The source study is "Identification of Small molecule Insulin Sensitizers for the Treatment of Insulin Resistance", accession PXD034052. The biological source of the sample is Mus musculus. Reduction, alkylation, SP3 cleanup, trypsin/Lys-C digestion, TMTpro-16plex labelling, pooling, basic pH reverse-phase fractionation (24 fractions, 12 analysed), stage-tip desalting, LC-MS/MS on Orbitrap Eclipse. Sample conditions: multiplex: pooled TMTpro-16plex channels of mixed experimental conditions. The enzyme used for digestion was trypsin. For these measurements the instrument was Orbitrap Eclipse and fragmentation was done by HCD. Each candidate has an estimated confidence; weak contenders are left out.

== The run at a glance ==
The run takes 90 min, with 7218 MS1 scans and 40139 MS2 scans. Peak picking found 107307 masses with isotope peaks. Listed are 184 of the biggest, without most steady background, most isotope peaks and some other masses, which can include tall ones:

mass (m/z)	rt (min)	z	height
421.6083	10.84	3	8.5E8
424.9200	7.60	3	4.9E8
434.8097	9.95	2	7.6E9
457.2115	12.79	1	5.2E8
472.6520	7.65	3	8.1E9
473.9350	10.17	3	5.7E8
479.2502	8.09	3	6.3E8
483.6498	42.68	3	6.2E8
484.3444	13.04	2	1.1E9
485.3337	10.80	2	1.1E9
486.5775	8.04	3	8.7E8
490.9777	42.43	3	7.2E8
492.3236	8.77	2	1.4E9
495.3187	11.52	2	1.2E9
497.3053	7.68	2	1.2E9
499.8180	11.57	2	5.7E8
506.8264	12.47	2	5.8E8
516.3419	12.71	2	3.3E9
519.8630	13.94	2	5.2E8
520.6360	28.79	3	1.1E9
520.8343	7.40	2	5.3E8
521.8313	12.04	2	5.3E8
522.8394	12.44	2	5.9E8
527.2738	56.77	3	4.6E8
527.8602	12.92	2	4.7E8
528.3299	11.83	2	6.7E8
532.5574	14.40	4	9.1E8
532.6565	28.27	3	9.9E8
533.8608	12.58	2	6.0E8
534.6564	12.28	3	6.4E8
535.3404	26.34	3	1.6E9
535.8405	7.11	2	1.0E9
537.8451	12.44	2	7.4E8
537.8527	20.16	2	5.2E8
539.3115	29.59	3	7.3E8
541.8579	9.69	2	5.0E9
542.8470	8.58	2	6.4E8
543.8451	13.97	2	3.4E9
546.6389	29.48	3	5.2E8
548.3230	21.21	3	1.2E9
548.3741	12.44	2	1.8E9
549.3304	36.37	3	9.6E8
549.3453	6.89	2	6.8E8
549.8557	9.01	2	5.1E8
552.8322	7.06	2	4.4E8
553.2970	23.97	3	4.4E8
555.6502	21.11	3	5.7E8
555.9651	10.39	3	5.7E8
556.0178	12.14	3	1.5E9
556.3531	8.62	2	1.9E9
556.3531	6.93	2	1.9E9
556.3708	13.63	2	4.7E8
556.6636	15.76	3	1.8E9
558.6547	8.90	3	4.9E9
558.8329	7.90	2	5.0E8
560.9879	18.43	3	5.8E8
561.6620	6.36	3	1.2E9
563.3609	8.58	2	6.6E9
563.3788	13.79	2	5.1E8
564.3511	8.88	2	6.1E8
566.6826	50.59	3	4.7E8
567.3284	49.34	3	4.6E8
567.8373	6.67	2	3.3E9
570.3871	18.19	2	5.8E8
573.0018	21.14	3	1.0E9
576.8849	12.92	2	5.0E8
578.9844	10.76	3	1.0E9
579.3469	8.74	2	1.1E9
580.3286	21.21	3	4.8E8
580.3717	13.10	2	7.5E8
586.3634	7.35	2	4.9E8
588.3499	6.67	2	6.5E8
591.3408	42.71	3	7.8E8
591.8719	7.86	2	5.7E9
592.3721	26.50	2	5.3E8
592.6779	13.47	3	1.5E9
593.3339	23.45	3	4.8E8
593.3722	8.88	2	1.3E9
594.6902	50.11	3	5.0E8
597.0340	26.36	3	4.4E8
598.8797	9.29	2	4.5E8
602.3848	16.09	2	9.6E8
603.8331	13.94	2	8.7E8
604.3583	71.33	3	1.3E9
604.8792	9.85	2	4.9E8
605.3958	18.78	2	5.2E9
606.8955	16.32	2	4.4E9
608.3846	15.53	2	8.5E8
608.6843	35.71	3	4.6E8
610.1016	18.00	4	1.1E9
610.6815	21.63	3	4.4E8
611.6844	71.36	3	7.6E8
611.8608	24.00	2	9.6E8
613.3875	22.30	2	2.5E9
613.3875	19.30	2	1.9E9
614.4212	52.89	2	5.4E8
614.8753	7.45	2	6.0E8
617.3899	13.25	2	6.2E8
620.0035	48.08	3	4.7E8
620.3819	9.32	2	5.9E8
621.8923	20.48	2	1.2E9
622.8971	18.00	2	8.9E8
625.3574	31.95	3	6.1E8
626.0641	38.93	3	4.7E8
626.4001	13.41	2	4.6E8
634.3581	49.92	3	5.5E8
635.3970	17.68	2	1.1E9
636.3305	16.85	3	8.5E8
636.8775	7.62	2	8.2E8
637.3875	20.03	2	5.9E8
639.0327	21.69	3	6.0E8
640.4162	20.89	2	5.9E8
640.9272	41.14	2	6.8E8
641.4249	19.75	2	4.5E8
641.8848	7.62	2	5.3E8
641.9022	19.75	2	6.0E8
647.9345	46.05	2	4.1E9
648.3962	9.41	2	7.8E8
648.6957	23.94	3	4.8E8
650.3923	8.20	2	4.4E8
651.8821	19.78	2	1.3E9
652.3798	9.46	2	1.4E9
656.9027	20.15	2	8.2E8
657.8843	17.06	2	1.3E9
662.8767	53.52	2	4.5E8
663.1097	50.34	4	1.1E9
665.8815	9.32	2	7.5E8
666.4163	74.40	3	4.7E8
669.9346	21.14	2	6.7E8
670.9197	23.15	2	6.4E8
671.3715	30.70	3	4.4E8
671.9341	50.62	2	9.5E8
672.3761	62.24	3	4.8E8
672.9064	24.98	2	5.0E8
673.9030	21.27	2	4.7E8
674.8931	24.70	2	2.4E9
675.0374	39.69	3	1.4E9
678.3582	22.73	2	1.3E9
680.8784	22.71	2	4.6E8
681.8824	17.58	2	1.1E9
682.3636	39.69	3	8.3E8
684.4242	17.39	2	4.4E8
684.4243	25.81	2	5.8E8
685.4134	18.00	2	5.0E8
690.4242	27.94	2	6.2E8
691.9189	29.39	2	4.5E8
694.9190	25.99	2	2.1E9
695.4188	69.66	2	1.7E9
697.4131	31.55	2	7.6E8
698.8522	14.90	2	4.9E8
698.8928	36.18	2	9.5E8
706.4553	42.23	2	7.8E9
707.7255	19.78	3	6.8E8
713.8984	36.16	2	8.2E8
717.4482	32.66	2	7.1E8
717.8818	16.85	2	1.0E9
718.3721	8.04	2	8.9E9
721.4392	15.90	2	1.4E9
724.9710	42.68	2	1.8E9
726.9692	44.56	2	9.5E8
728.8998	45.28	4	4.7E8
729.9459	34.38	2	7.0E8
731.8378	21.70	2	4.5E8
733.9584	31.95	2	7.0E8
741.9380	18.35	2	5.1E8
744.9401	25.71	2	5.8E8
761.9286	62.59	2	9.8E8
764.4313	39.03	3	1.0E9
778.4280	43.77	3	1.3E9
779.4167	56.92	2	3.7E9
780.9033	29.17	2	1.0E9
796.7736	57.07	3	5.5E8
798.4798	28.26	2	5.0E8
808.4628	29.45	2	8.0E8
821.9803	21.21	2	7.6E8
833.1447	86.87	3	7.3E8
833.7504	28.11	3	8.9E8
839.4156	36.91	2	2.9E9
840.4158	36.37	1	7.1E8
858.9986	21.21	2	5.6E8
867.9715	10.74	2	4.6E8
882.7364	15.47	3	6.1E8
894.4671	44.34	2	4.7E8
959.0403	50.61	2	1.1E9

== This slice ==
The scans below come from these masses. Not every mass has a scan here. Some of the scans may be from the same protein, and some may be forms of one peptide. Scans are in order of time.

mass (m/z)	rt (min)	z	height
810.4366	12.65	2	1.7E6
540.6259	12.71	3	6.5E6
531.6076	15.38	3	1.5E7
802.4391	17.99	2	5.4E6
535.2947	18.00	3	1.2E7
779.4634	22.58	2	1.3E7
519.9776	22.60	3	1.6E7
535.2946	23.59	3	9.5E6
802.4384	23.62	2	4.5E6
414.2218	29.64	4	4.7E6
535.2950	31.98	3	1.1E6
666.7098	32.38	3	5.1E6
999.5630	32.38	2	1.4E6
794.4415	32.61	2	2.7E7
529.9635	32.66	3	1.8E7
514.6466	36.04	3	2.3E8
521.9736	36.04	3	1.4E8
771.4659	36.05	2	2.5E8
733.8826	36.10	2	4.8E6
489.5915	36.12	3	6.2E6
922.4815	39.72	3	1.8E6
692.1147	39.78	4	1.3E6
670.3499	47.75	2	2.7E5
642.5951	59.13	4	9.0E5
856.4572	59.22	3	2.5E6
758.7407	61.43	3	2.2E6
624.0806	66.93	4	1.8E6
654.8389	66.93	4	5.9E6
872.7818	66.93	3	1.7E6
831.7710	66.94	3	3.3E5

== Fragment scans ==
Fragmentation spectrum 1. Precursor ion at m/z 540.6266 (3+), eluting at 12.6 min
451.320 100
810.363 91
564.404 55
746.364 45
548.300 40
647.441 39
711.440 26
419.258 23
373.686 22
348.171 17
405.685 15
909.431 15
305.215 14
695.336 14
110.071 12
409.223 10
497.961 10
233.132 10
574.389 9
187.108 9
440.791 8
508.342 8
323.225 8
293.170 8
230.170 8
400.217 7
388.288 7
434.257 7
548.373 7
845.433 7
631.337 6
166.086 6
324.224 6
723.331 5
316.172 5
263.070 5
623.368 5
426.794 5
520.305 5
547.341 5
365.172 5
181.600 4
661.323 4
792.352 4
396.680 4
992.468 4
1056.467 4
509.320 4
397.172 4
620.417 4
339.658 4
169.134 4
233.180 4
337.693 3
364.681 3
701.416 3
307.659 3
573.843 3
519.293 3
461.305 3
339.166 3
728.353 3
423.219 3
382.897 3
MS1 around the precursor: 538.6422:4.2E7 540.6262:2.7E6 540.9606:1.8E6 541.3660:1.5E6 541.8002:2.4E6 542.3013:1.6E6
Top hit: [TMTpro]-NEM[Oxidation]DVM[Oxidation]IK[TMTpro], 99%
Protein: Inositol monophosphatase 1 (Impa1, O55023)
Ions assigned: {"int M[Oxidation]D": 263.070, "tag ion": 305.215, "b1": 419.258, "y1": 451.320, "precursor-CH4SO+++": 519.293, "a2": 520.305, "b2": 548.300, "y2": 564.404, "b3-CH4SO": 631.337, "y3-CH4SO": 647.441, "b3": 695.336, "y3": 711.440, "b4-CH4SO": 746.364, "b4-H2O": 792.352, "b4": 810.363, "b5-CH4SO": 845.433, "b5": 909.431, "b6-CH4SO": 992.468, "b6": 1056.467}

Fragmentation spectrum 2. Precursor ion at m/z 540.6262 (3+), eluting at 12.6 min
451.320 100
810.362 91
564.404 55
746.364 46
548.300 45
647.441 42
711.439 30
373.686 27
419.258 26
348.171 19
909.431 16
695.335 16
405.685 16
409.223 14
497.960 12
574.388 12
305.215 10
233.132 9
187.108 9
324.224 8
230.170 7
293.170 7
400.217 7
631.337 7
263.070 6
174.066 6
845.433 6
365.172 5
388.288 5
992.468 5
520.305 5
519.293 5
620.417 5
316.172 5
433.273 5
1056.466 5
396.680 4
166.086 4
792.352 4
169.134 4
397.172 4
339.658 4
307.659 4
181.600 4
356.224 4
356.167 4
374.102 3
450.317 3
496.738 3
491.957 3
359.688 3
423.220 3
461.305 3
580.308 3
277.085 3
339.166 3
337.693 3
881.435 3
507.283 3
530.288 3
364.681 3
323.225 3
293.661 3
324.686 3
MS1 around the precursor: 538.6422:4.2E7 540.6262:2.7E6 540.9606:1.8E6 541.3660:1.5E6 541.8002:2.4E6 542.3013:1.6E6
Same precursor as scan 1 and at about the same time. Shared peaks include scan 1's b2, b3, b4, b5, b6, y1, y2 and y3.
Top hit: [TMTpro]-NEM[Oxidation]DVM[Oxidation]IK[TMTpro], 99%
Protein: Inositol monophosphatase 1 (Impa1, O55023)
Ions assigned: {"int M[Oxidation]D": 263.070, "int EM[Oxidation]": 277.085, "tag ion": 305.215, "y3-CH4SO++": 324.224, "y3++": 356.224, "b1": 419.258, "y1": 451.320, "precursor-CH4SO+++": 519.293, "a2": 520.305, "b2-H2O": 530.288, "b2": 548.300, "y2": 564.404, "b3-CH4SO": 631.337, "y3-CH4SO": 647.441, "b3": 695.335, "y3": 711.439, "b4-CH4SO": 746.364, "b4-H2O": 792.352, "b4": 810.362, "b5-CH4SO": 845.433, "a5": 881.435, "b5": 909.431, "b6-CH4SO": 992.468, "b6": 1056.466}

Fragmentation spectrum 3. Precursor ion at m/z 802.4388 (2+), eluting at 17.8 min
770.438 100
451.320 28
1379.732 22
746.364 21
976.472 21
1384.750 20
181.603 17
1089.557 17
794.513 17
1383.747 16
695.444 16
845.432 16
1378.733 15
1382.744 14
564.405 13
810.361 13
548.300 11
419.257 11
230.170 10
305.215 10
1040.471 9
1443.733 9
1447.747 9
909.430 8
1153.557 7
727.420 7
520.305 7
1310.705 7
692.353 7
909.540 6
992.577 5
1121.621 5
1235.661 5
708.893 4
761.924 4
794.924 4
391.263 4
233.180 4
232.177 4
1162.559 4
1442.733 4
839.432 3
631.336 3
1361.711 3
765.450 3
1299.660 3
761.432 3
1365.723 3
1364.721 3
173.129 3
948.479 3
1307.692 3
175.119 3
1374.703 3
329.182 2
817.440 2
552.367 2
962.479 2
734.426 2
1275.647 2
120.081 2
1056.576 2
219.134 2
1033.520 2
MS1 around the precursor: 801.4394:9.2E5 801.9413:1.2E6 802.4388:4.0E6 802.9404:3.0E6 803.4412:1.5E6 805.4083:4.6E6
Against scan 2, this peptide measures about 15.99 Da lighter. Shared peaks include scan 2's b1, b2, b4, b5, y1 and y2. Moved by the same mass: that scan's b6 to 1040.471, y3 to 695.444.
Top hit: [TMTpro]-NEM[Oxidation]DVMIK[TMTpro], 99%
Protein: Inositol monophosphatase 1 (Impa1, O55023)
Ions assigned: {"tag ion": 305.215, "a1": 391.263, "b1": 419.257, "y1": 451.320, "a2": 520.305, "b2": 548.300, "y2": 564.405, "b3-CH4SO": 631.336, "y3": 695.444, "b4-CH4SO": 746.364, "precursor-CH4SO++": 770.438, "y4": 794.513, "b4": 810.361, "b5-CH4SO": 845.432, "b5": 909.430, "y5": 909.540, "b6-CH4SO": 976.472, "y6-CH4SO": 992.577, "b6": 1040.471, "y6": 1056.576, "b7-CH4SO": 1089.557, "y7-CH4SO": 1121.621, "b7": 1153.557}

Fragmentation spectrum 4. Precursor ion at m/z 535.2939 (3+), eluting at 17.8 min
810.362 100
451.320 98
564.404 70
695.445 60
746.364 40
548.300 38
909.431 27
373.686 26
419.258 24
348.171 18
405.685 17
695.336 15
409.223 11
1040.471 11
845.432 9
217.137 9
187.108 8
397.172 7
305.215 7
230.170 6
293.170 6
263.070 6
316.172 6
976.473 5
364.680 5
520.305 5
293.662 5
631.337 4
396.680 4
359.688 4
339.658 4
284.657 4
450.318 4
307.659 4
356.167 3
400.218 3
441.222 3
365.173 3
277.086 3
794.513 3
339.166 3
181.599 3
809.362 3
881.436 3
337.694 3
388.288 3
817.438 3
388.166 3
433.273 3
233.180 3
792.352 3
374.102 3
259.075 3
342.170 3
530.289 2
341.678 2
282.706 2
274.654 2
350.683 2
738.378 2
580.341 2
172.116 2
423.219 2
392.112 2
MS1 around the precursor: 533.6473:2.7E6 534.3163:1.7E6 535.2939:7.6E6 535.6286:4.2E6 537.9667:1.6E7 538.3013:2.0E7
The same neutral mass as scan 3, in a different charge state and at about the same time. Recurring here: that scan's b2, b4, b5, b6, y1, y2, y3 and y4.
Top hit: [TMTpro]-NEM[Oxidation]DVMIK[TMTpro], 99%
Protein: Inositol monophosphatase 1 (Impa1, O55023)
Ions assigned: {"int EM[Oxidation]-H2O": 259.075, "int M[Oxidation]D": 263.070, "int EM[Oxidation]": 277.086, "y2++": 282.706, "tag ion": 305.215, "int EM[Oxidation]D-H2O": 374.102, "int EM[Oxidation]D": 392.112, "b1": 419.258, "y1": 451.320, "a2": 520.305, "b2-H2O": 530.289, "b2": 548.300, "y2": 564.404, "b3-CH4SO": 631.337, "b3": 695.336, "y3": 695.445, "b4-CH4SO": 746.364, "b4-H2O": 792.352, "y4": 794.513, "b4": 810.362, "b5-CH4SO": 845.432, "a5": 881.436, "b5": 909.431, "b6-CH4SO": 976.473, "b6": 1040.471}

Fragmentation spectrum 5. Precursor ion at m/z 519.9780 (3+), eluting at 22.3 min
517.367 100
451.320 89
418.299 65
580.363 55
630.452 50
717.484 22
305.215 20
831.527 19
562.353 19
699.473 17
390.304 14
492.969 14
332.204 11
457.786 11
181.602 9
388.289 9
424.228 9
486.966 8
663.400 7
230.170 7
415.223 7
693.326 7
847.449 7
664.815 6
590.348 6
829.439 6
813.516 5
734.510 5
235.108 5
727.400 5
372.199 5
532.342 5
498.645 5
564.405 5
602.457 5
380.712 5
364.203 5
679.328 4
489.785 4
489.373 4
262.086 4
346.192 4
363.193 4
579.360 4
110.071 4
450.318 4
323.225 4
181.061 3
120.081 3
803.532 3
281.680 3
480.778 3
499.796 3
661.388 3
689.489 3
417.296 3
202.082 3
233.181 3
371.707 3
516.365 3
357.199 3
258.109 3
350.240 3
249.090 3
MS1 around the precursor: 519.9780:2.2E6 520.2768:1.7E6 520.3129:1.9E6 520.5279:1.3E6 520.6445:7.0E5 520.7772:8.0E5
Top hit: [TMTpro]-IVLSNM[Oxidation]EK[TMTpro], 99%
Protein: Inositol monophosphatase 1 (Impa1, O55023)
Ions assigned: {"int SN": 202.082, "int NM[Oxidation]": 262.086, "y2-H2O++": 281.680, "tag ion": 305.215, "y3-CH4SO++": 332.204, "y3++": 364.203, "a1": 390.304, "b1": 418.299, "y1": 451.320, "a2": 489.373, "precursor-CH4SO+++": 498.645, "b2": 517.367, "y2-H2O": 562.353, "y2": 580.363, "a3": 602.457, "b3": 630.452, "y3-CH4SO": 663.400, "a4": 689.489, "b4-H2O": 699.473, "b4": 717.484, "y3": 727.400, "a5": 803.532, "b5-H2O": 813.516, "b5": 831.527}

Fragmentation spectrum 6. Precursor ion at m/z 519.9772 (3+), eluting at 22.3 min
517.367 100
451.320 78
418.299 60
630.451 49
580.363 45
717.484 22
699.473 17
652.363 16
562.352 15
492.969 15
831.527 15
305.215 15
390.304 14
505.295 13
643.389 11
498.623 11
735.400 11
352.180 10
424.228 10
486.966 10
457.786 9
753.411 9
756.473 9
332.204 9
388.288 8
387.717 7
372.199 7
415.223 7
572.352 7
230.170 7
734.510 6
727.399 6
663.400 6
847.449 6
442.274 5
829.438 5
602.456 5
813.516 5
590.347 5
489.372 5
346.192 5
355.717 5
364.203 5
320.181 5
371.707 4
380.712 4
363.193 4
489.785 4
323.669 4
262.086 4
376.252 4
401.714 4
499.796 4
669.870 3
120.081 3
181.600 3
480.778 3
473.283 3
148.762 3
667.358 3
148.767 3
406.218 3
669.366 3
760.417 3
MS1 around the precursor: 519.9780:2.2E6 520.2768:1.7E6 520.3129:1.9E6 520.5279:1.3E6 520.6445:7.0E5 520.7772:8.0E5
The same precursor as scan 5 and at about the same time. Shared peaks include that scan's b2, b3, b4, b5, y1, y2, y3 and y3++.
Top hit: [TMTpro]-IVLSNM[Oxidation]EK[TMTpro], 99%
Protein: Inositol monophosphatase 1 (Impa1, O55023)
Ions assigned: {"int NM[Oxidation]": 262.086, "tag ion": 305.215, "y3-CH4SO++": 332.204, "y3++": 364.203, "a1": 390.304, "b1": 418.299, "y1": 451.320, "a2": 489.372, "b2": 517.367, "y2-H2O": 562.352, "y2": 580.363, "a3": 602.456, "b3": 630.451, "y3-CH4SO": 663.400, "b4-H2O": 699.473, "b4": 717.484, "y3": 727.399, "b5-H2O": 813.516, "b5": 831.527}

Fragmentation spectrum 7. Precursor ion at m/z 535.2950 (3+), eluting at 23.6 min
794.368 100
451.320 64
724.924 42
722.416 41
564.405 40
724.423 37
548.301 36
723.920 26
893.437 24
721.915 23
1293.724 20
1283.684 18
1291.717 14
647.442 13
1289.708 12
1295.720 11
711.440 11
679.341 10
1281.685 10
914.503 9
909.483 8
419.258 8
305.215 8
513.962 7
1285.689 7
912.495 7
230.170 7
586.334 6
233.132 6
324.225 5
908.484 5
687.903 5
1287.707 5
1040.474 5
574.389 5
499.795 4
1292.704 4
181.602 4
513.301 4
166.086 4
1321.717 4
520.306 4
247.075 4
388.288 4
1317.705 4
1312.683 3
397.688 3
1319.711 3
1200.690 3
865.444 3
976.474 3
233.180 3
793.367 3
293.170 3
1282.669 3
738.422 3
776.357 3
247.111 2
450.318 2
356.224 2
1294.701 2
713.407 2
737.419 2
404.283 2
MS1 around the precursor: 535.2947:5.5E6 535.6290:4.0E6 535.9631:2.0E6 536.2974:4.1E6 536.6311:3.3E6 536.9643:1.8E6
Same neutral mass as scan 3, in a different charge state, but 6 min later. A modification may sit on another residue here, which would move the fragments between the two sites. Recurring here: that scan's b1, b2, b6, y1 and y2.
Top hit: [TMTpro]-NEMDVM[Oxidation]IK[TMTpro], 99%
Protein: Inositol monophosphatase 1 (Impa1, O55023)
Ions assigned: {"int MD": 247.075, "int VM[Oxidation]": 247.111, "tag ion": 305.215, "y3-CH4SO++": 324.225, "y3++": 356.224, "b1": 419.258, "y1": 451.320, "precursor-CH4SO+++": 513.962, "a2": 520.306, "b2": 548.301, "y2": 564.405, "y3-CH4SO": 647.442, "b3": 679.341, "y3": 711.440, "b4-H2O": 776.357, "b4": 794.368, "a5": 865.444, "b5": 893.437, "b6-CH4SO": 976.474, "b6": 1040.474}

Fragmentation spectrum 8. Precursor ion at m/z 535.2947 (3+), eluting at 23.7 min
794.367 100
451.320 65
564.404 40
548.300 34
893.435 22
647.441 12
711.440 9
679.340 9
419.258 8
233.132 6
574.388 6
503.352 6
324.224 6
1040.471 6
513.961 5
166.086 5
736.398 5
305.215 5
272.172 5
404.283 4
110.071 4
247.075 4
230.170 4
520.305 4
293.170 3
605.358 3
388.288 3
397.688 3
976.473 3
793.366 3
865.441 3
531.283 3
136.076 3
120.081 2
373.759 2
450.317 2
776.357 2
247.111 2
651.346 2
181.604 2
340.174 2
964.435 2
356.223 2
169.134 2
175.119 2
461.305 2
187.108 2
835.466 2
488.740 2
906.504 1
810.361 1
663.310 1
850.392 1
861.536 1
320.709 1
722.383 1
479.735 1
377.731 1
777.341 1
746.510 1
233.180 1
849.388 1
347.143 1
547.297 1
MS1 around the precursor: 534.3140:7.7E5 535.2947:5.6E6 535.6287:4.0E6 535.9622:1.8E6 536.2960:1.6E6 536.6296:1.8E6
The same neutral mass as scan 3, in a different charge state, but 6 min later. A modification may sit on another residue here, which would move the fragments between the two sites. Shared peaks include that scan's b1, b2, b6, y1 and y2.
Top hit: [TMTpro]-NEMDVM[Oxidation]IK[TMTpro], 99%
Protein: Inositol monophosphatase 1 (Impa1, O55023)
Ions assigned: {"int MD": 247.075, "int VM[Oxidation]": 247.111, "tag ion": 305.215, "y3-CH4SO++": 324.224, "y3++": 356.223, "b1": 419.258, "y1": 451.320, "precursor-CH4SO+++": 513.961, "a2": 520.305, "b2": 548.300, "y2": 564.404, "y3-CH4SO": 647.441, "a3": 651.346, "b3": 679.340, "y3": 711.440, "y4-CH4SO": 746.510, "b4-H2O": 776.357, "b4-NH3": 777.341, "b4": 794.367, "y5-CH4SO": 861.536, "a5": 865.441, "b5": 893.435, "b6-CH4SO": 976.473, "b6": 1040.471}

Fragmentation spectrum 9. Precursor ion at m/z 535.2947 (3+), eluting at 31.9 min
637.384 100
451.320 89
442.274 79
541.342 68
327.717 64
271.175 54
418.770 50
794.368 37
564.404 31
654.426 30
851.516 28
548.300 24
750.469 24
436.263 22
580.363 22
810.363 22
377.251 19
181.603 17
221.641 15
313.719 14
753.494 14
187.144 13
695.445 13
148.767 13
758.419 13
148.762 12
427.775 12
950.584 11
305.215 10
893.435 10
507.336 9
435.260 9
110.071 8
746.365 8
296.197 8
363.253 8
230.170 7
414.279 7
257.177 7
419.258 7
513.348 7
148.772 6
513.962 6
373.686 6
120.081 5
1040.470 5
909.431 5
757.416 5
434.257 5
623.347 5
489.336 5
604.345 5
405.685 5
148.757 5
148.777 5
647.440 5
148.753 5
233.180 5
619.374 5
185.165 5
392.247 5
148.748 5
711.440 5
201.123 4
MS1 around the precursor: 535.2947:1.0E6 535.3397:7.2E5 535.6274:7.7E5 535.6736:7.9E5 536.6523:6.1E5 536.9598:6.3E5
The same precursor as scan 8, but 8 min later. A modification may sit on another residue here, which would move the fragments between the two sites. Recurring here: that scan's b1, b2, b6, y1 and y2.
Top hit: [TMTpro]-NEM[Oxidation]DVMIK[TMTpro], 90% or [TMTpro]-NEMDVM[Oxidation]IK[TMTpro], 10%
Protein: Inositol monophosphatase 1 (Impa1, O55023)
Ions assigned for the first candidate: {"tag ion": 305.215, "b1": 419.258, "y1": 451.320, "precursor-CH4SO+++": 513.962, "b2": 548.300, "y2": 564.404, "y3": 695.445, "b4-CH4SO": 746.365, "b4": 810.363, "b5": 909.431, "b6": 1040.470}

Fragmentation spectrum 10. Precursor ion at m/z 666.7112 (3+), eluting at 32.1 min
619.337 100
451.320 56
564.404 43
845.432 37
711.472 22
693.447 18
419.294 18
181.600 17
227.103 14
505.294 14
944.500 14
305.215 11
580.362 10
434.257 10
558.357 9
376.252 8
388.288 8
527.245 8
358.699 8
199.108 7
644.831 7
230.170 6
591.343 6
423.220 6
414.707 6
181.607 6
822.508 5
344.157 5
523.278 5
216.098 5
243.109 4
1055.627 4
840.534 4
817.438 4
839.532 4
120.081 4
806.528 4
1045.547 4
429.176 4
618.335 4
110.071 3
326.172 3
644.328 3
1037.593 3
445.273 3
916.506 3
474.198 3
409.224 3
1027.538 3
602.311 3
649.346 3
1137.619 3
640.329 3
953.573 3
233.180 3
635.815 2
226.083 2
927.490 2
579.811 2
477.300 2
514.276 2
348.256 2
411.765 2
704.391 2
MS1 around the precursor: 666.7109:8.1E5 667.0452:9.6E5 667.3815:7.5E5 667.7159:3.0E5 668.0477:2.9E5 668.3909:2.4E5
Top hit: [TMTpro]-EANPEVTNQFLK[TMTpro], 99%
Protein: Ubiquitin carboxyl-terminal hydrolase isozyme L3 (Uchl3, Q9JKB1) (or a close relative)
Ions assigned: {"imm. F": 120.081, "int PE-CO": 199.108, "int TN": 216.098, "int PE": 227.103, "int NQ": 243.109, "tag ion": 305.215, "int PEV": 326.172, "int TNQ": 344.157, "b1": 434.257, "y1": 451.320, "a2": 477.300, "b2": 505.294, "y2": 564.404, "a3": 591.343, "b3-NH3": 602.311, "b3": 619.337, "y3": 711.472, "a5": 817.438, "y4-NH3": 822.508, "y4": 839.532, "y4 13C": 840.534, "b5": 845.432, "a6": 916.506, "b6": 944.500, "y5": 953.573, "b7-H2O": 1027.538, "y6-NH3": 1037.593, "b7": 1045.547}

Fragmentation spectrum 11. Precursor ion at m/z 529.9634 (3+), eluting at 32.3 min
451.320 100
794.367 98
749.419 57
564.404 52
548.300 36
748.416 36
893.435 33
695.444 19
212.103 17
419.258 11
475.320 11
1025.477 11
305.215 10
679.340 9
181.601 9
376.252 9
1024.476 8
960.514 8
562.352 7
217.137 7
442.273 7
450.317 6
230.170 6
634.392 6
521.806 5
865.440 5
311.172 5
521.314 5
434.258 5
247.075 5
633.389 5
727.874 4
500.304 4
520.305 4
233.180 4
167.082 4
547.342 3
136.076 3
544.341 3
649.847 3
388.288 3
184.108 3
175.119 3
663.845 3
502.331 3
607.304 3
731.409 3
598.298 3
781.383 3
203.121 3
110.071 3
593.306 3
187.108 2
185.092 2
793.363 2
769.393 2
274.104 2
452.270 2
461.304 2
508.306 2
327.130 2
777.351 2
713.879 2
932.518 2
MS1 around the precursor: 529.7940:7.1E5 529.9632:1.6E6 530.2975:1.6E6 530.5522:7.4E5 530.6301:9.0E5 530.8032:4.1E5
Relative to scan 4, this peptide measures about 15.99 Da lighter. Recurring here: scan 4's b1, b2, y1, y2 and y3. Shifted by that mass: scan 4's b3 to 679.340, b4 to 794.367, b5 to 893.435, b6 to 1024.476.
Top hit: [TMTpro]-NEMDVMIK[TMTpro], 99%
Protein: Inositol monophosphatase 1 (Impa1, O55023)
Ions assigned: {"int MD": 247.075, "tag ion": 305.215, "b1": 419.258, "y1": 451.320, "a2": 520.305, "b2": 548.300, "y2": 564.404, "b3": 679.340, "y3": 695.444, "b4": 794.367, "a5": 865.440, "b5": 893.435, "b6": 1024.476}

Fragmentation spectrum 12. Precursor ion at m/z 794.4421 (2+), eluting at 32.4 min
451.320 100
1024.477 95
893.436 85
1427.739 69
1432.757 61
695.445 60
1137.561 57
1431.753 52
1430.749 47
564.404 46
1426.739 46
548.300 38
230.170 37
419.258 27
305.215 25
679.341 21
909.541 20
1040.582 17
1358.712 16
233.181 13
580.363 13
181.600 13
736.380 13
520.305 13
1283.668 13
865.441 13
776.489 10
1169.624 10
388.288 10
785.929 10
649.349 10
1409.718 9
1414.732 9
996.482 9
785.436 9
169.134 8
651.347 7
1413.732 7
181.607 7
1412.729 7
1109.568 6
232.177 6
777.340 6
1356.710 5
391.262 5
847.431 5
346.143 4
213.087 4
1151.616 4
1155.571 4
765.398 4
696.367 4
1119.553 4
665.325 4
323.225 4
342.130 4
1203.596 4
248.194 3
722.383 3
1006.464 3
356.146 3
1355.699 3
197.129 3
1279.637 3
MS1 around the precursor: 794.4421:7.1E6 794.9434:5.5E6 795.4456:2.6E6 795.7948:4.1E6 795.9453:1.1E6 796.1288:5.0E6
The same neutral mass as scan 11, in a different charge state and at about the same time. Shared peaks include that scan's b1, b2, b3, b5, b6, y1, y2 and y3.
Top hit: [TMTpro]-NEMDVMIK[TMTpro], 98%
Protein: Inositol monophosphatase 1 (Impa1, O55023)
Ions assigned: {"tag ion": 305.215, "int MDV": 346.143, "a1": 391.262, "b1": 419.258, "y1": 451.320, "a2": 520.305, "b2": 548.300, "y2": 564.404, "a3": 651.347, "b3": 679.341, "y3": 695.445, "b4-NH3": 777.340, "precursor-H2O++": 785.436, "precursor-NH3++": 785.929, "a5": 865.441, "b5": 893.436, "y5": 909.541, "a6": 996.482, "b6-H2O": 1006.464, "b6": 1024.477, "y6": 1040.582, "a7": 1109.568, "b7-H2O": 1119.553, "b7": 1137.561, "y7-H2O": 1151.616, "y7": 1169.624}

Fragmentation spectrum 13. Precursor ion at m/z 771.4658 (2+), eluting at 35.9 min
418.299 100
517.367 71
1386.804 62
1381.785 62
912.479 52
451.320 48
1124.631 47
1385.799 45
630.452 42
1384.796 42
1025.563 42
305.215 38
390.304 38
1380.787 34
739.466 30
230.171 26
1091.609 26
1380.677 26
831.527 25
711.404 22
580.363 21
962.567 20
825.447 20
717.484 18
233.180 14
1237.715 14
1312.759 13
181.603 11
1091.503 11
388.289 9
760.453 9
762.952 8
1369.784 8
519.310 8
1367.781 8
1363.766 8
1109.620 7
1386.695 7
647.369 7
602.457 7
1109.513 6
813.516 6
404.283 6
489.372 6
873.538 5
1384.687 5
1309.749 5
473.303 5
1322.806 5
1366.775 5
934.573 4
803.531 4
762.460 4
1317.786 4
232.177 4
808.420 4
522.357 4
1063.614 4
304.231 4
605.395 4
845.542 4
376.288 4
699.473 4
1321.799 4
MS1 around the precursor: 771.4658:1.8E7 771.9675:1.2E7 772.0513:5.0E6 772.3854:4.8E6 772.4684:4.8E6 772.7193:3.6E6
Relative to scan 6, the neutral mass is about 15.99 Da lighter. Shared peaks include scan 6's b1, b2, b3, b4, b5, y1 and y2. Shifted by that mass: scan 6's y3 to 711.404.
Top hit: [TMTpro]-IVLSNMEK[TMTpro], 99%
Protein: Inositol monophosphatase 1 (Impa1, O55023)
Ions assigned: {"tag ion": 305.215, "a1": 390.304, "b1": 418.299, "y1": 451.320, "a2": 489.372, "b2": 517.367, "y2": 580.363, "a3": 602.457, "b3": 630.452, "b4-H2O": 699.473, "y3": 711.404, "b4": 717.484, "precursor-H2O++": 762.460, "precursor-NH3++": 762.952, "a5": 803.531, "y4-NH3": 808.420, "b5-H2O": 813.516, "y4": 825.447, "b5": 831.527, "y5": 912.479, "a6": 934.573, "b6": 962.567, "y6": 1025.563, "a7": 1063.614, "b7": 1091.609, "y7": 1124.631}

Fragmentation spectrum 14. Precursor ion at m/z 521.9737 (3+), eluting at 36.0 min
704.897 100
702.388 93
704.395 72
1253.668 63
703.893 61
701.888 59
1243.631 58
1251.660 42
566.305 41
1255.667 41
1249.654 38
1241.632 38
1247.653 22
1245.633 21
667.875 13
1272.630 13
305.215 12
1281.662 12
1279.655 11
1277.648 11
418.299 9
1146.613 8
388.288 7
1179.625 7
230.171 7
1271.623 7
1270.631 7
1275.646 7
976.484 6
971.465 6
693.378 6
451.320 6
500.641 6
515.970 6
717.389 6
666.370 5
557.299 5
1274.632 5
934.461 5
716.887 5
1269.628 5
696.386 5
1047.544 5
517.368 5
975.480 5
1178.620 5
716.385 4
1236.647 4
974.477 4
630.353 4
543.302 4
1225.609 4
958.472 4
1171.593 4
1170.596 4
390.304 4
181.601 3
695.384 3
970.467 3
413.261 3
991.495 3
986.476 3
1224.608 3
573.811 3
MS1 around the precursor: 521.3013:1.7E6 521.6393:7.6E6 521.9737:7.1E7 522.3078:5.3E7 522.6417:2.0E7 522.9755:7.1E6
Top hit: unassigned

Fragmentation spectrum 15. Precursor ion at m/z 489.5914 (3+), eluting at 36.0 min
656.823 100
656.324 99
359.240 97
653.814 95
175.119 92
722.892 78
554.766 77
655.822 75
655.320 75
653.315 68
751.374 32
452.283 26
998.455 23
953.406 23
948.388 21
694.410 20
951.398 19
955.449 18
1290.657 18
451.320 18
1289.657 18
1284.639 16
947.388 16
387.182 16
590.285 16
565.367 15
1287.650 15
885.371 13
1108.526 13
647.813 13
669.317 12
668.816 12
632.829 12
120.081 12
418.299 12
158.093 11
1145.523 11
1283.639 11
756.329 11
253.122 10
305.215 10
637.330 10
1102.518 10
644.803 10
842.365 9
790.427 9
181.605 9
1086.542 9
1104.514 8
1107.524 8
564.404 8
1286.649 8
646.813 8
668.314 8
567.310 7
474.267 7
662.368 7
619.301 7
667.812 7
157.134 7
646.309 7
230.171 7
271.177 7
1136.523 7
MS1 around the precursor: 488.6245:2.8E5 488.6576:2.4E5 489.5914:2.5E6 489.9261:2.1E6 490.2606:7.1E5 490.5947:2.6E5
Top hit: [TMTpro]-FLENYDAIR with a sodium ion in place of a proton (+21.982 Da) (unlocalised), 90%
Protein: Ubiquitin carboxyl-terminal hydrolase isozyme L3 (Uchl3, Q9JKB1)
Ions assigned: {"imm. F": 120.081, "y1-NH3": 158.093, "y1": 175.119, "y2-NH3": 271.177, "tag ion": 305.215, "y3": 359.240, "b1": 452.283, "y4": 474.267, "b2": 565.367, "y5": 637.330, "y6": 751.374, "y7-NH3": 885.371, "y8-NH3": 998.455, "b6": 1108.526}

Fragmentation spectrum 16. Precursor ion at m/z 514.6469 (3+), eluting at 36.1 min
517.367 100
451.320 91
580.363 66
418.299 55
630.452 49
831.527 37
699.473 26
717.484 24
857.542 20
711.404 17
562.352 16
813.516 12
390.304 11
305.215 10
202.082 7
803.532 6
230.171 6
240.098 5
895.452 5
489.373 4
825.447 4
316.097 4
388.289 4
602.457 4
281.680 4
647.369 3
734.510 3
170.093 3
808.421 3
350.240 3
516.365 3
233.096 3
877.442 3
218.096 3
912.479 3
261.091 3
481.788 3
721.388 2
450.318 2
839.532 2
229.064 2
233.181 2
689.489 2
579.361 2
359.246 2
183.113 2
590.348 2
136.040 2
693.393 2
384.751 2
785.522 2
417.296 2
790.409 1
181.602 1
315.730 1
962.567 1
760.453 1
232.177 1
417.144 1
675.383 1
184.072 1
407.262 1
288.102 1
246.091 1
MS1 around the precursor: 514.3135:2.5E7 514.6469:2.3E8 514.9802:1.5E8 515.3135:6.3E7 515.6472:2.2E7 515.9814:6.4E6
The same neutral mass as scan 13, in a different charge state and at about the same time. Shared peaks include scan 13's b4, b5, b6, y1, y2, y3, y4 and y5.
Top hit: [TMTpro]-IVLSNMEK[TMTpro], 99%
Protein: Inositol monophosphatase 1 (Impa1, O55023)
Ions assigned: {"int SN-H2O": 184.072, "int SN": 202.082, "int NM-CO": 218.096, "int ME-CO": 233.096, "int NM": 246.091, "int ME": 261.091, "y2-H2O++": 281.680, "tag ion": 305.215, "a1": 390.304, "b1": 418.299, "y1": 451.320, "a2": 489.373, "b2": 517.367, "y2-H2O": 562.352, "y2": 580.363, "a3": 602.457, "b3": 630.452, "a4": 689.489, "y3-H2O": 693.393, "b4-H2O": 699.473, "y3": 711.404, "b4": 717.484, "a5": 803.532, "y4-NH3": 808.421, "b5-H2O": 813.516, "y4": 825.447, "b5": 831.527, "y5-NH3": 895.452, "y5": 912.479, "b6": 962.567}

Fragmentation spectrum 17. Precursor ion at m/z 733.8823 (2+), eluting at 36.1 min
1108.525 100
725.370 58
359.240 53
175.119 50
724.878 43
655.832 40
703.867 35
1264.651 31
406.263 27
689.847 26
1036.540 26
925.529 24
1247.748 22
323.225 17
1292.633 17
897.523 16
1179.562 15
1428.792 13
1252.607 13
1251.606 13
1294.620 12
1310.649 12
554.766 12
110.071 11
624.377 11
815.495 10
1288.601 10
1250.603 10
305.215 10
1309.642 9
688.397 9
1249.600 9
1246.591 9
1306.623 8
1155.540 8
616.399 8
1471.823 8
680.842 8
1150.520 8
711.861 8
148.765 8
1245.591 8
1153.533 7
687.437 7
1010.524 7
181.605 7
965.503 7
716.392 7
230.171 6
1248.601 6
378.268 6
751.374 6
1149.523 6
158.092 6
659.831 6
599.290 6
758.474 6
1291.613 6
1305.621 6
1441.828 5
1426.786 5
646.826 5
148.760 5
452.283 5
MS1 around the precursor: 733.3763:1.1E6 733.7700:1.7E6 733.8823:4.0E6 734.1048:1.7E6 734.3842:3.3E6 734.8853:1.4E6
Same neutral mass as scan 15, in a different charge state and at about the same time. The peaks in common include that scan's b1, b6, y1, y3 and y6.
Top hit: [TMTpro]-FLENYDAIR and a sodium ion in place of a proton (+21.982 Da), position not fixed by the fragments, 90%
Protein: Ubiquitin carboxyl-terminal hydrolase isozyme L3 (Uchl3, Q9JKB1)
Ions assigned: {"y1-NH3": 158.092, "y1": 175.119, "tag ion": 305.215, "y3": 359.240, "b1": 452.283, "a3": 688.397, "b3": 716.392, "precursor-H2O++": 724.878, "precursor-NH3++": 725.370, "y6": 751.374, "b6": 1108.525, "b7": 1179.562}

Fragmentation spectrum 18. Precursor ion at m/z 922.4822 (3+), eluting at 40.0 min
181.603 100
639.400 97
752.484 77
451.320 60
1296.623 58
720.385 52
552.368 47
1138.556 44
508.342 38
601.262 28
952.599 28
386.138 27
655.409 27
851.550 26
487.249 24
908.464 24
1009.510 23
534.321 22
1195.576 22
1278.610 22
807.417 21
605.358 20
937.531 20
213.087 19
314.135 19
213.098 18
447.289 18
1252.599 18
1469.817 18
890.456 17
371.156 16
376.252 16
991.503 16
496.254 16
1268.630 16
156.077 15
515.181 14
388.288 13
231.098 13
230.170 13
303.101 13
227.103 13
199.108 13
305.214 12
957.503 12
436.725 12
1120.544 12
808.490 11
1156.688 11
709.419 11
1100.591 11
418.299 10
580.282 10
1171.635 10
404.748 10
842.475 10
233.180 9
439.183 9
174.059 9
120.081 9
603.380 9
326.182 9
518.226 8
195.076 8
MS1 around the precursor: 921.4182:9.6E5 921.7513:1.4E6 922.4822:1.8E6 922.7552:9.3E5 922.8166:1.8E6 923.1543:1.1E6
Top hit: [TMTpro]-AASADSTTEGTPTDGFTVLSTK[TMTpro], 99%
Protein: Core histone macro-H2A.1 (Macroh2a1, Q9QZQ8)
Ions assigned: {"imm. F": 120.081, "int TP": 199.108, "int TE-H2O": 213.087, "int TE": 231.098, "tag ion": 305.214, "int PTD": 314.135, "int PTDG": 371.156, "b1": 376.252, "b2": 447.289, "y1": 451.320, "int PTDGF": 518.226, "b3": 534.321, "y2": 552.368, "b4": 605.358, "y3": 639.400, "b5": 720.385, "y4": 752.484, "b6": 807.417, "y5": 851.550, "b7-H2O": 890.456, "b7": 908.464, "y6": 952.599, "b8-H2O": 991.503, "b8": 1009.510, "b9-H2O": 1120.544, "b9": 1138.556, "y8": 1156.688, "b10": 1195.576, "a11": 1268.630, "b11-H2O": 1278.610, "b11": 1296.623, "y11": 1469.817}

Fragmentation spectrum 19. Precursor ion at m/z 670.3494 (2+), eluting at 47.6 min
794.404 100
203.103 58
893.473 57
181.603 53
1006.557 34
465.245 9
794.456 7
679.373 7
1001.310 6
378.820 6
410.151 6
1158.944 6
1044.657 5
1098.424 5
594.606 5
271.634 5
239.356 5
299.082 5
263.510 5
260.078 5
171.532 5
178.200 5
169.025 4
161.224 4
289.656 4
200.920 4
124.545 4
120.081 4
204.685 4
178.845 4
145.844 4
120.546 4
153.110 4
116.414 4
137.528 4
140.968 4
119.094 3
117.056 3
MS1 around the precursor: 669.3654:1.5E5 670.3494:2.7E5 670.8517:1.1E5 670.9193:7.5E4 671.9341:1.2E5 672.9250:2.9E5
Top hit: [TMTpro]-C[Carbamidomethyl]TLDVIMPS, 98%
Protein: Autophagy-related protein 2 homolog A (Atg2a, Q6P4T0)
Ions assigned: {"y2": 203.103, "b1": 465.245, "b3": 679.373, "b4": 794.404, "b5": 893.473, "b6": 1006.557}

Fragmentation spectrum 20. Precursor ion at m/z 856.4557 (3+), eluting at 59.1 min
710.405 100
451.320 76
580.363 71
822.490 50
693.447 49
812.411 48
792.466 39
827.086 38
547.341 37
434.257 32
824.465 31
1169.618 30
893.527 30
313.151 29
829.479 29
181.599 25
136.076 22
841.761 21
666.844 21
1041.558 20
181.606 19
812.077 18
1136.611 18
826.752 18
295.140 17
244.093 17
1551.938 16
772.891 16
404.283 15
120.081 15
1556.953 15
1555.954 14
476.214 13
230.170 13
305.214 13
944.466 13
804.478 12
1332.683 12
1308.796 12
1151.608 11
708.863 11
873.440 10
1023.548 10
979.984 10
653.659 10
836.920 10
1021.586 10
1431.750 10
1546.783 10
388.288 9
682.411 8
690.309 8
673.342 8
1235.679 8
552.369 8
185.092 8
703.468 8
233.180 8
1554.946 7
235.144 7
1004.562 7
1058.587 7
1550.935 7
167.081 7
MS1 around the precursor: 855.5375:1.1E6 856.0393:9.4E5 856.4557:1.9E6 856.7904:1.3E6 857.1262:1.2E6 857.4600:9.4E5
Top hit: [TMTpro]-EIYFPSQYVDQAELEK[TMTpro], 99%
Protein: Hydroxymethylglutaryl-CoA synthase, cytoplasmic (Hmgcs1, Q8JZK9)
Ions assigned: {"imm. F": 120.081, "imm. Y": 136.076, "int PS-H2O": 167.081, "int PS": 185.092, "int DQ": 244.093, "int PSQ-H2O": 295.140, "tag ion": 305.214, "int PSQ": 313.151, "b1": 434.257, "y1": 451.320, "int PSQY": 476.214, "b2": 547.341, "y2": 580.363, "a3": 682.411, "int PSQYVD": 690.309, "y3": 693.447, "b3": 710.405, "y4-H2O": 804.478, "y4": 822.490, "y5": 893.527, "y6-NH3": 1004.562, "y6": 1021.586, "b6-H2O": 1023.548, "b6": 1041.558, "y7": 1136.611, "b7-H2O": 1151.608, "b7": 1169.618, "y8": 1235.679, "b8": 1332.683, "b9": 1431.750, "b10": 1546.783}

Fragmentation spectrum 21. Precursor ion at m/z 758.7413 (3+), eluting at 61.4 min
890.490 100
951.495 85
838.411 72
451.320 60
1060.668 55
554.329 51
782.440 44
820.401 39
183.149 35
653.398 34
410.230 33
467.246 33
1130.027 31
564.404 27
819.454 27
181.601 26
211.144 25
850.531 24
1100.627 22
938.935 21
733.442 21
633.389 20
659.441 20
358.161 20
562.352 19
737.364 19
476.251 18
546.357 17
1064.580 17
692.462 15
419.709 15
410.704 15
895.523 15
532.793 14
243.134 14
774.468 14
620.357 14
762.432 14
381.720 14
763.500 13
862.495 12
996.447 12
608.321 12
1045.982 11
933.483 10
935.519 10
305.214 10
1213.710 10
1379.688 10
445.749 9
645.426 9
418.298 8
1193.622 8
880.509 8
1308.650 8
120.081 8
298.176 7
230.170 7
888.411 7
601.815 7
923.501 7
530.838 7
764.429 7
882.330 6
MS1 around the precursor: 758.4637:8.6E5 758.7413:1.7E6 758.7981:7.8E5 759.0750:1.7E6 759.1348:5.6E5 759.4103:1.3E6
Top hit: [TMTpro]-TSDETLLEDAIEVCK[TMTpro], 99%
Protein: Ubiquitin carboxyl-terminal hydrolase isozyme L3 (Uchl3, Q9JKB1)
Ions assigned: {"tag ion": 305.214, "int LED": 358.161, "y1": 451.320, "y2": 554.329, "b3": 608.321, "y3": 653.398, "b4": 737.364, "y4-H2O": 764.429, "y4": 782.440, "b5-H2O": 820.401, "b5": 838.411, "y5": 895.523, "a6": 923.501, "b6-H2O": 933.483, "b6": 951.495, "b7": 1064.580, "b8": 1193.622, "b9": 1308.650, "b10": 1379.688}

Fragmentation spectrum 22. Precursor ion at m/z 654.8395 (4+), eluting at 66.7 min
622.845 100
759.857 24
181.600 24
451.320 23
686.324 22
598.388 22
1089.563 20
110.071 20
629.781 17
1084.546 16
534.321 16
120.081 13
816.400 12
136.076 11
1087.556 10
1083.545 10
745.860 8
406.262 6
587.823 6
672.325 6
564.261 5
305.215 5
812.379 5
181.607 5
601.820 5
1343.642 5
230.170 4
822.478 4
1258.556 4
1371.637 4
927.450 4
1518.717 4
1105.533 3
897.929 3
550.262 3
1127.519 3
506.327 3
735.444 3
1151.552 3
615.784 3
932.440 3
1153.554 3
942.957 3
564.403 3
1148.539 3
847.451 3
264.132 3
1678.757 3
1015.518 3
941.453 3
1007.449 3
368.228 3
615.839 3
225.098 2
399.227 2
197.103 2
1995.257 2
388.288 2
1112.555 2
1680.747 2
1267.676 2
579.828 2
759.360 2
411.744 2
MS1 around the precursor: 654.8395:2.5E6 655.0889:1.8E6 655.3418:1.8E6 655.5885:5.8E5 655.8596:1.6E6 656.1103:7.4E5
Top hit: [TMTpro]-TQPTDEEMLFIYSHFK[TMTpro] + a sodium ion in place of a proton (+21.982 Da) (site open), 90%
Protein: Acyl-CoA-binding protein (Dbi, P31786)
Ions assigned: {"imm. H": 110.071, "imm. F": 120.081, "imm. Y": 136.076, "tag ion": 305.215, "y3++": 368.228, "b1": 406.262, "y4++": 411.744, "y1": 451.320, "a2": 506.327, "b2": 534.321, "y2": 598.388, "y3": 735.444, "y4": 822.478, "b5": 847.451, "y12++": 942.957, "b7": 1127.519, "b8": 1258.556, "a9": 1343.642, "b9": 1371.637, "b10": 1518.717}

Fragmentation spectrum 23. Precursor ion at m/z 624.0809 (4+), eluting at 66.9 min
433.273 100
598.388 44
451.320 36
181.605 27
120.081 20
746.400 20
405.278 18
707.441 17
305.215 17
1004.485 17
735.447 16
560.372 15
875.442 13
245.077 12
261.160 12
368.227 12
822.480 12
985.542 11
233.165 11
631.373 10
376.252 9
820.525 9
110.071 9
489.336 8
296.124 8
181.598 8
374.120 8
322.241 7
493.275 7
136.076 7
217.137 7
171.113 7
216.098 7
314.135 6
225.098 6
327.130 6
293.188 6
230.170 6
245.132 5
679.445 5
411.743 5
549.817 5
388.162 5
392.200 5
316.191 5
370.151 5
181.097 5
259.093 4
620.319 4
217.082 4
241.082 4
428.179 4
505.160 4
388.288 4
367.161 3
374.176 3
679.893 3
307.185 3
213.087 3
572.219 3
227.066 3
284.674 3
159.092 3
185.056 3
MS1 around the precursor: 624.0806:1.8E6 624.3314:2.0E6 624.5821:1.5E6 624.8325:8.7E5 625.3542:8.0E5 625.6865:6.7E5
Compared with scan 22, the neutral mass is about 123.03 Da lighter. The two peak together, so the shorter may have broken off the longer in the ion source. Shared peaks include scan 22's y1, y2, y3, y3++, y4 and y4++. Moved by the same mass: that scan's b7 to 1004.485 (b6 here).
Top hit: [TMTpro]-QPTDEEMLFIYSHFK[TMTpro], 99%
Protein: Acyl-CoA-binding protein (Dbi, P31786)
Ions assigned: {"imm. H": 110.071, "imm. F": 120.081, "imm. Y": 136.076, "int TD": 217.082, "int ML-CO": 217.137, "int SH": 225.098, "int DE-H2O": 227.066, "int LF-CO": 233.165, "int EE-H2O": 241.082, "int DE": 245.077, "int ML": 245.132, "int EE": 259.093, "int LF": 261.160, "int PTD-H2O": 296.124, "tag ion": 305.215, "int PTD": 314.135, "y3++": 368.227, "int YSH-H2O": 370.151, "int DEE": 374.120, "int EML": 374.176, "int YSH": 388.162, "int MLF": 392.200, "a1": 405.278, "y4++": 411.743, "b1": 433.273, "y1": 451.320, "y5++": 493.275, "int DEEM": 505.160, "y6++": 549.817, "int PTDEE": 572.219, "y2": 598.388, "b3": 631.373, "y8++": 679.893, "y3": 735.447, "b4": 746.400, "y4": 822.480, "b5": 875.442, "y5": 985.542, "b6": 1004.485}

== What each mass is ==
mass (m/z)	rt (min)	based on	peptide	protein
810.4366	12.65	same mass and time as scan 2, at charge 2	[TMTpro]-NEM[Oxidation]DVM[Oxidation]IK[TMTpro]	Impa1
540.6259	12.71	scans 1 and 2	[TMTpro]-NEM[Oxidation]DVM[Oxidation]IK[TMTpro]	Impa1
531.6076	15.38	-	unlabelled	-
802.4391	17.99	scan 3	[TMTpro]-NEM[Oxidation]DVMIK[TMTpro]	Impa1
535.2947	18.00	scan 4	[TMTpro]-NEM[Oxidation]DVMIK[TMTpro]	Impa1
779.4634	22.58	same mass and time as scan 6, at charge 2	[TMTpro]-IVLSNM[Oxidation]EK[TMTpro]	Impa1
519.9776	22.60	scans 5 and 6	[TMTpro]-IVLSNM[Oxidation]EK[TMTpro]	Impa1
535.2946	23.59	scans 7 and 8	[TMTpro]-NEMDVM[Oxidation]IK[TMTpro]	Impa1
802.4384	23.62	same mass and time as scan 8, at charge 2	[TMTpro]-NEMDVM[Oxidation]IK[TMTpro]	Impa1
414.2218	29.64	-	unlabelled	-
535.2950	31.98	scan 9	[TMTpro]-NEM[Oxidation]DVMIK[TMTpro] (site uncertain)	Impa1
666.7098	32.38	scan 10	[TMTpro]-EANPEVTNQFLK[TMTpro]	Uchl3 (or a close relative)
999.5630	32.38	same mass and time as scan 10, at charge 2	[TMTpro]-EANPEVTNQFLK[TMTpro]	Uchl3 (or a close relative)
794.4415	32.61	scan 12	[TMTpro]-NEMDVMIK[TMTpro]	Impa1
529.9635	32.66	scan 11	[TMTpro]-NEMDVMIK[TMTpro]	Impa1
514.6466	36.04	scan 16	[TMTpro]-IVLSNMEK[TMTpro]	Impa1
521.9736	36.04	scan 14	unlabelled	-
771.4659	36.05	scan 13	[TMTpro]-IVLSNMEK[TMTpro]	Impa1
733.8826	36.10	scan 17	[TMTpro]-FLENYDAIR, carrying a sodium ion in place of a proton (+21.982 Da) at an undetermined site	Uchl3
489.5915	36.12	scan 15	[TMTpro]-FLENYDAIR with a sodium ion in place of a proton (+21.982 Da) (unlocalised)	Uchl3
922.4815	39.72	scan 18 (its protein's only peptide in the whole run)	[TMTpro]-AASADSTTEGTPTDGFTVLSTK[TMTpro]	Macroh2a1 (rests on one peptide)
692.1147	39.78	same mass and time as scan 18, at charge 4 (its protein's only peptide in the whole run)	[TMTpro]-AASADSTTEGTPTDGFTVLSTK[TMTpro]	Macroh2a1 (rests on one peptide)
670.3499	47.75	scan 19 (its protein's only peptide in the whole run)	[TMTpro]-C[Carbamidomethyl]TLDVIMPS	Atg2a (rests on one peptide)
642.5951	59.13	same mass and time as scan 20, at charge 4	[TMTpro]-EIYFPSQYVDQAELEK[TMTpro]	Hmgcs1
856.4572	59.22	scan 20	[TMTpro]-EIYFPSQYVDQAELEK[TMTpro]	Hmgcs1
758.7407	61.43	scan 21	[TMTpro]-TSDETLLEDAIEVCK[TMTpro]	Uchl3
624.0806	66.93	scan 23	[TMTpro]-QPTDEEMLFIYSHFK[TMTpro]	Dbi
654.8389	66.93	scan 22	[TMTpro]-TQPTDEEMLFIYSHFK[TMTpro] and a sodium ion in place of a proton (+21.982 Da), position not fixed by the fragments	Dbi
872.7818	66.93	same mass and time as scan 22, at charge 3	[TMTpro]-TQPTDEEMLFIYSHFK[TMTpro] and a sodium ion in place of a proton (+21.982 Da), position not fixed by the fragments	Dbi
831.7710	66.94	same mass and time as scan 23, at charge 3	[TMTpro]-QPTDEEMLFIYSHFK[TMTpro]	Dbi

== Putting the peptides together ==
- Scans 1, 2, 3, 4, 5, 6, 7, 8, 9, 11, 12, 13 and 16: 2 peptides of Inositol monophosphatase 1 (Impa1, O55023). These scans cover residues 29-36 and 174-181 of its 277 residues.
- Scans 10, 15, 17 and 21: 3 peptides of Ubiquitin carboxyl-terminal hydrolase isozyme L3 (Uchl3, Q9JKB1). These scans cover residues 10-21, 137-145 and 196-210 of its 230 residues. 1 of the peptides could also come from a close relative.
- Scans 22 and 23: 2 peptides of Acyl-CoA-binding protein (Dbi, P31786). These scans cover residues 18-33 of its 87 residues.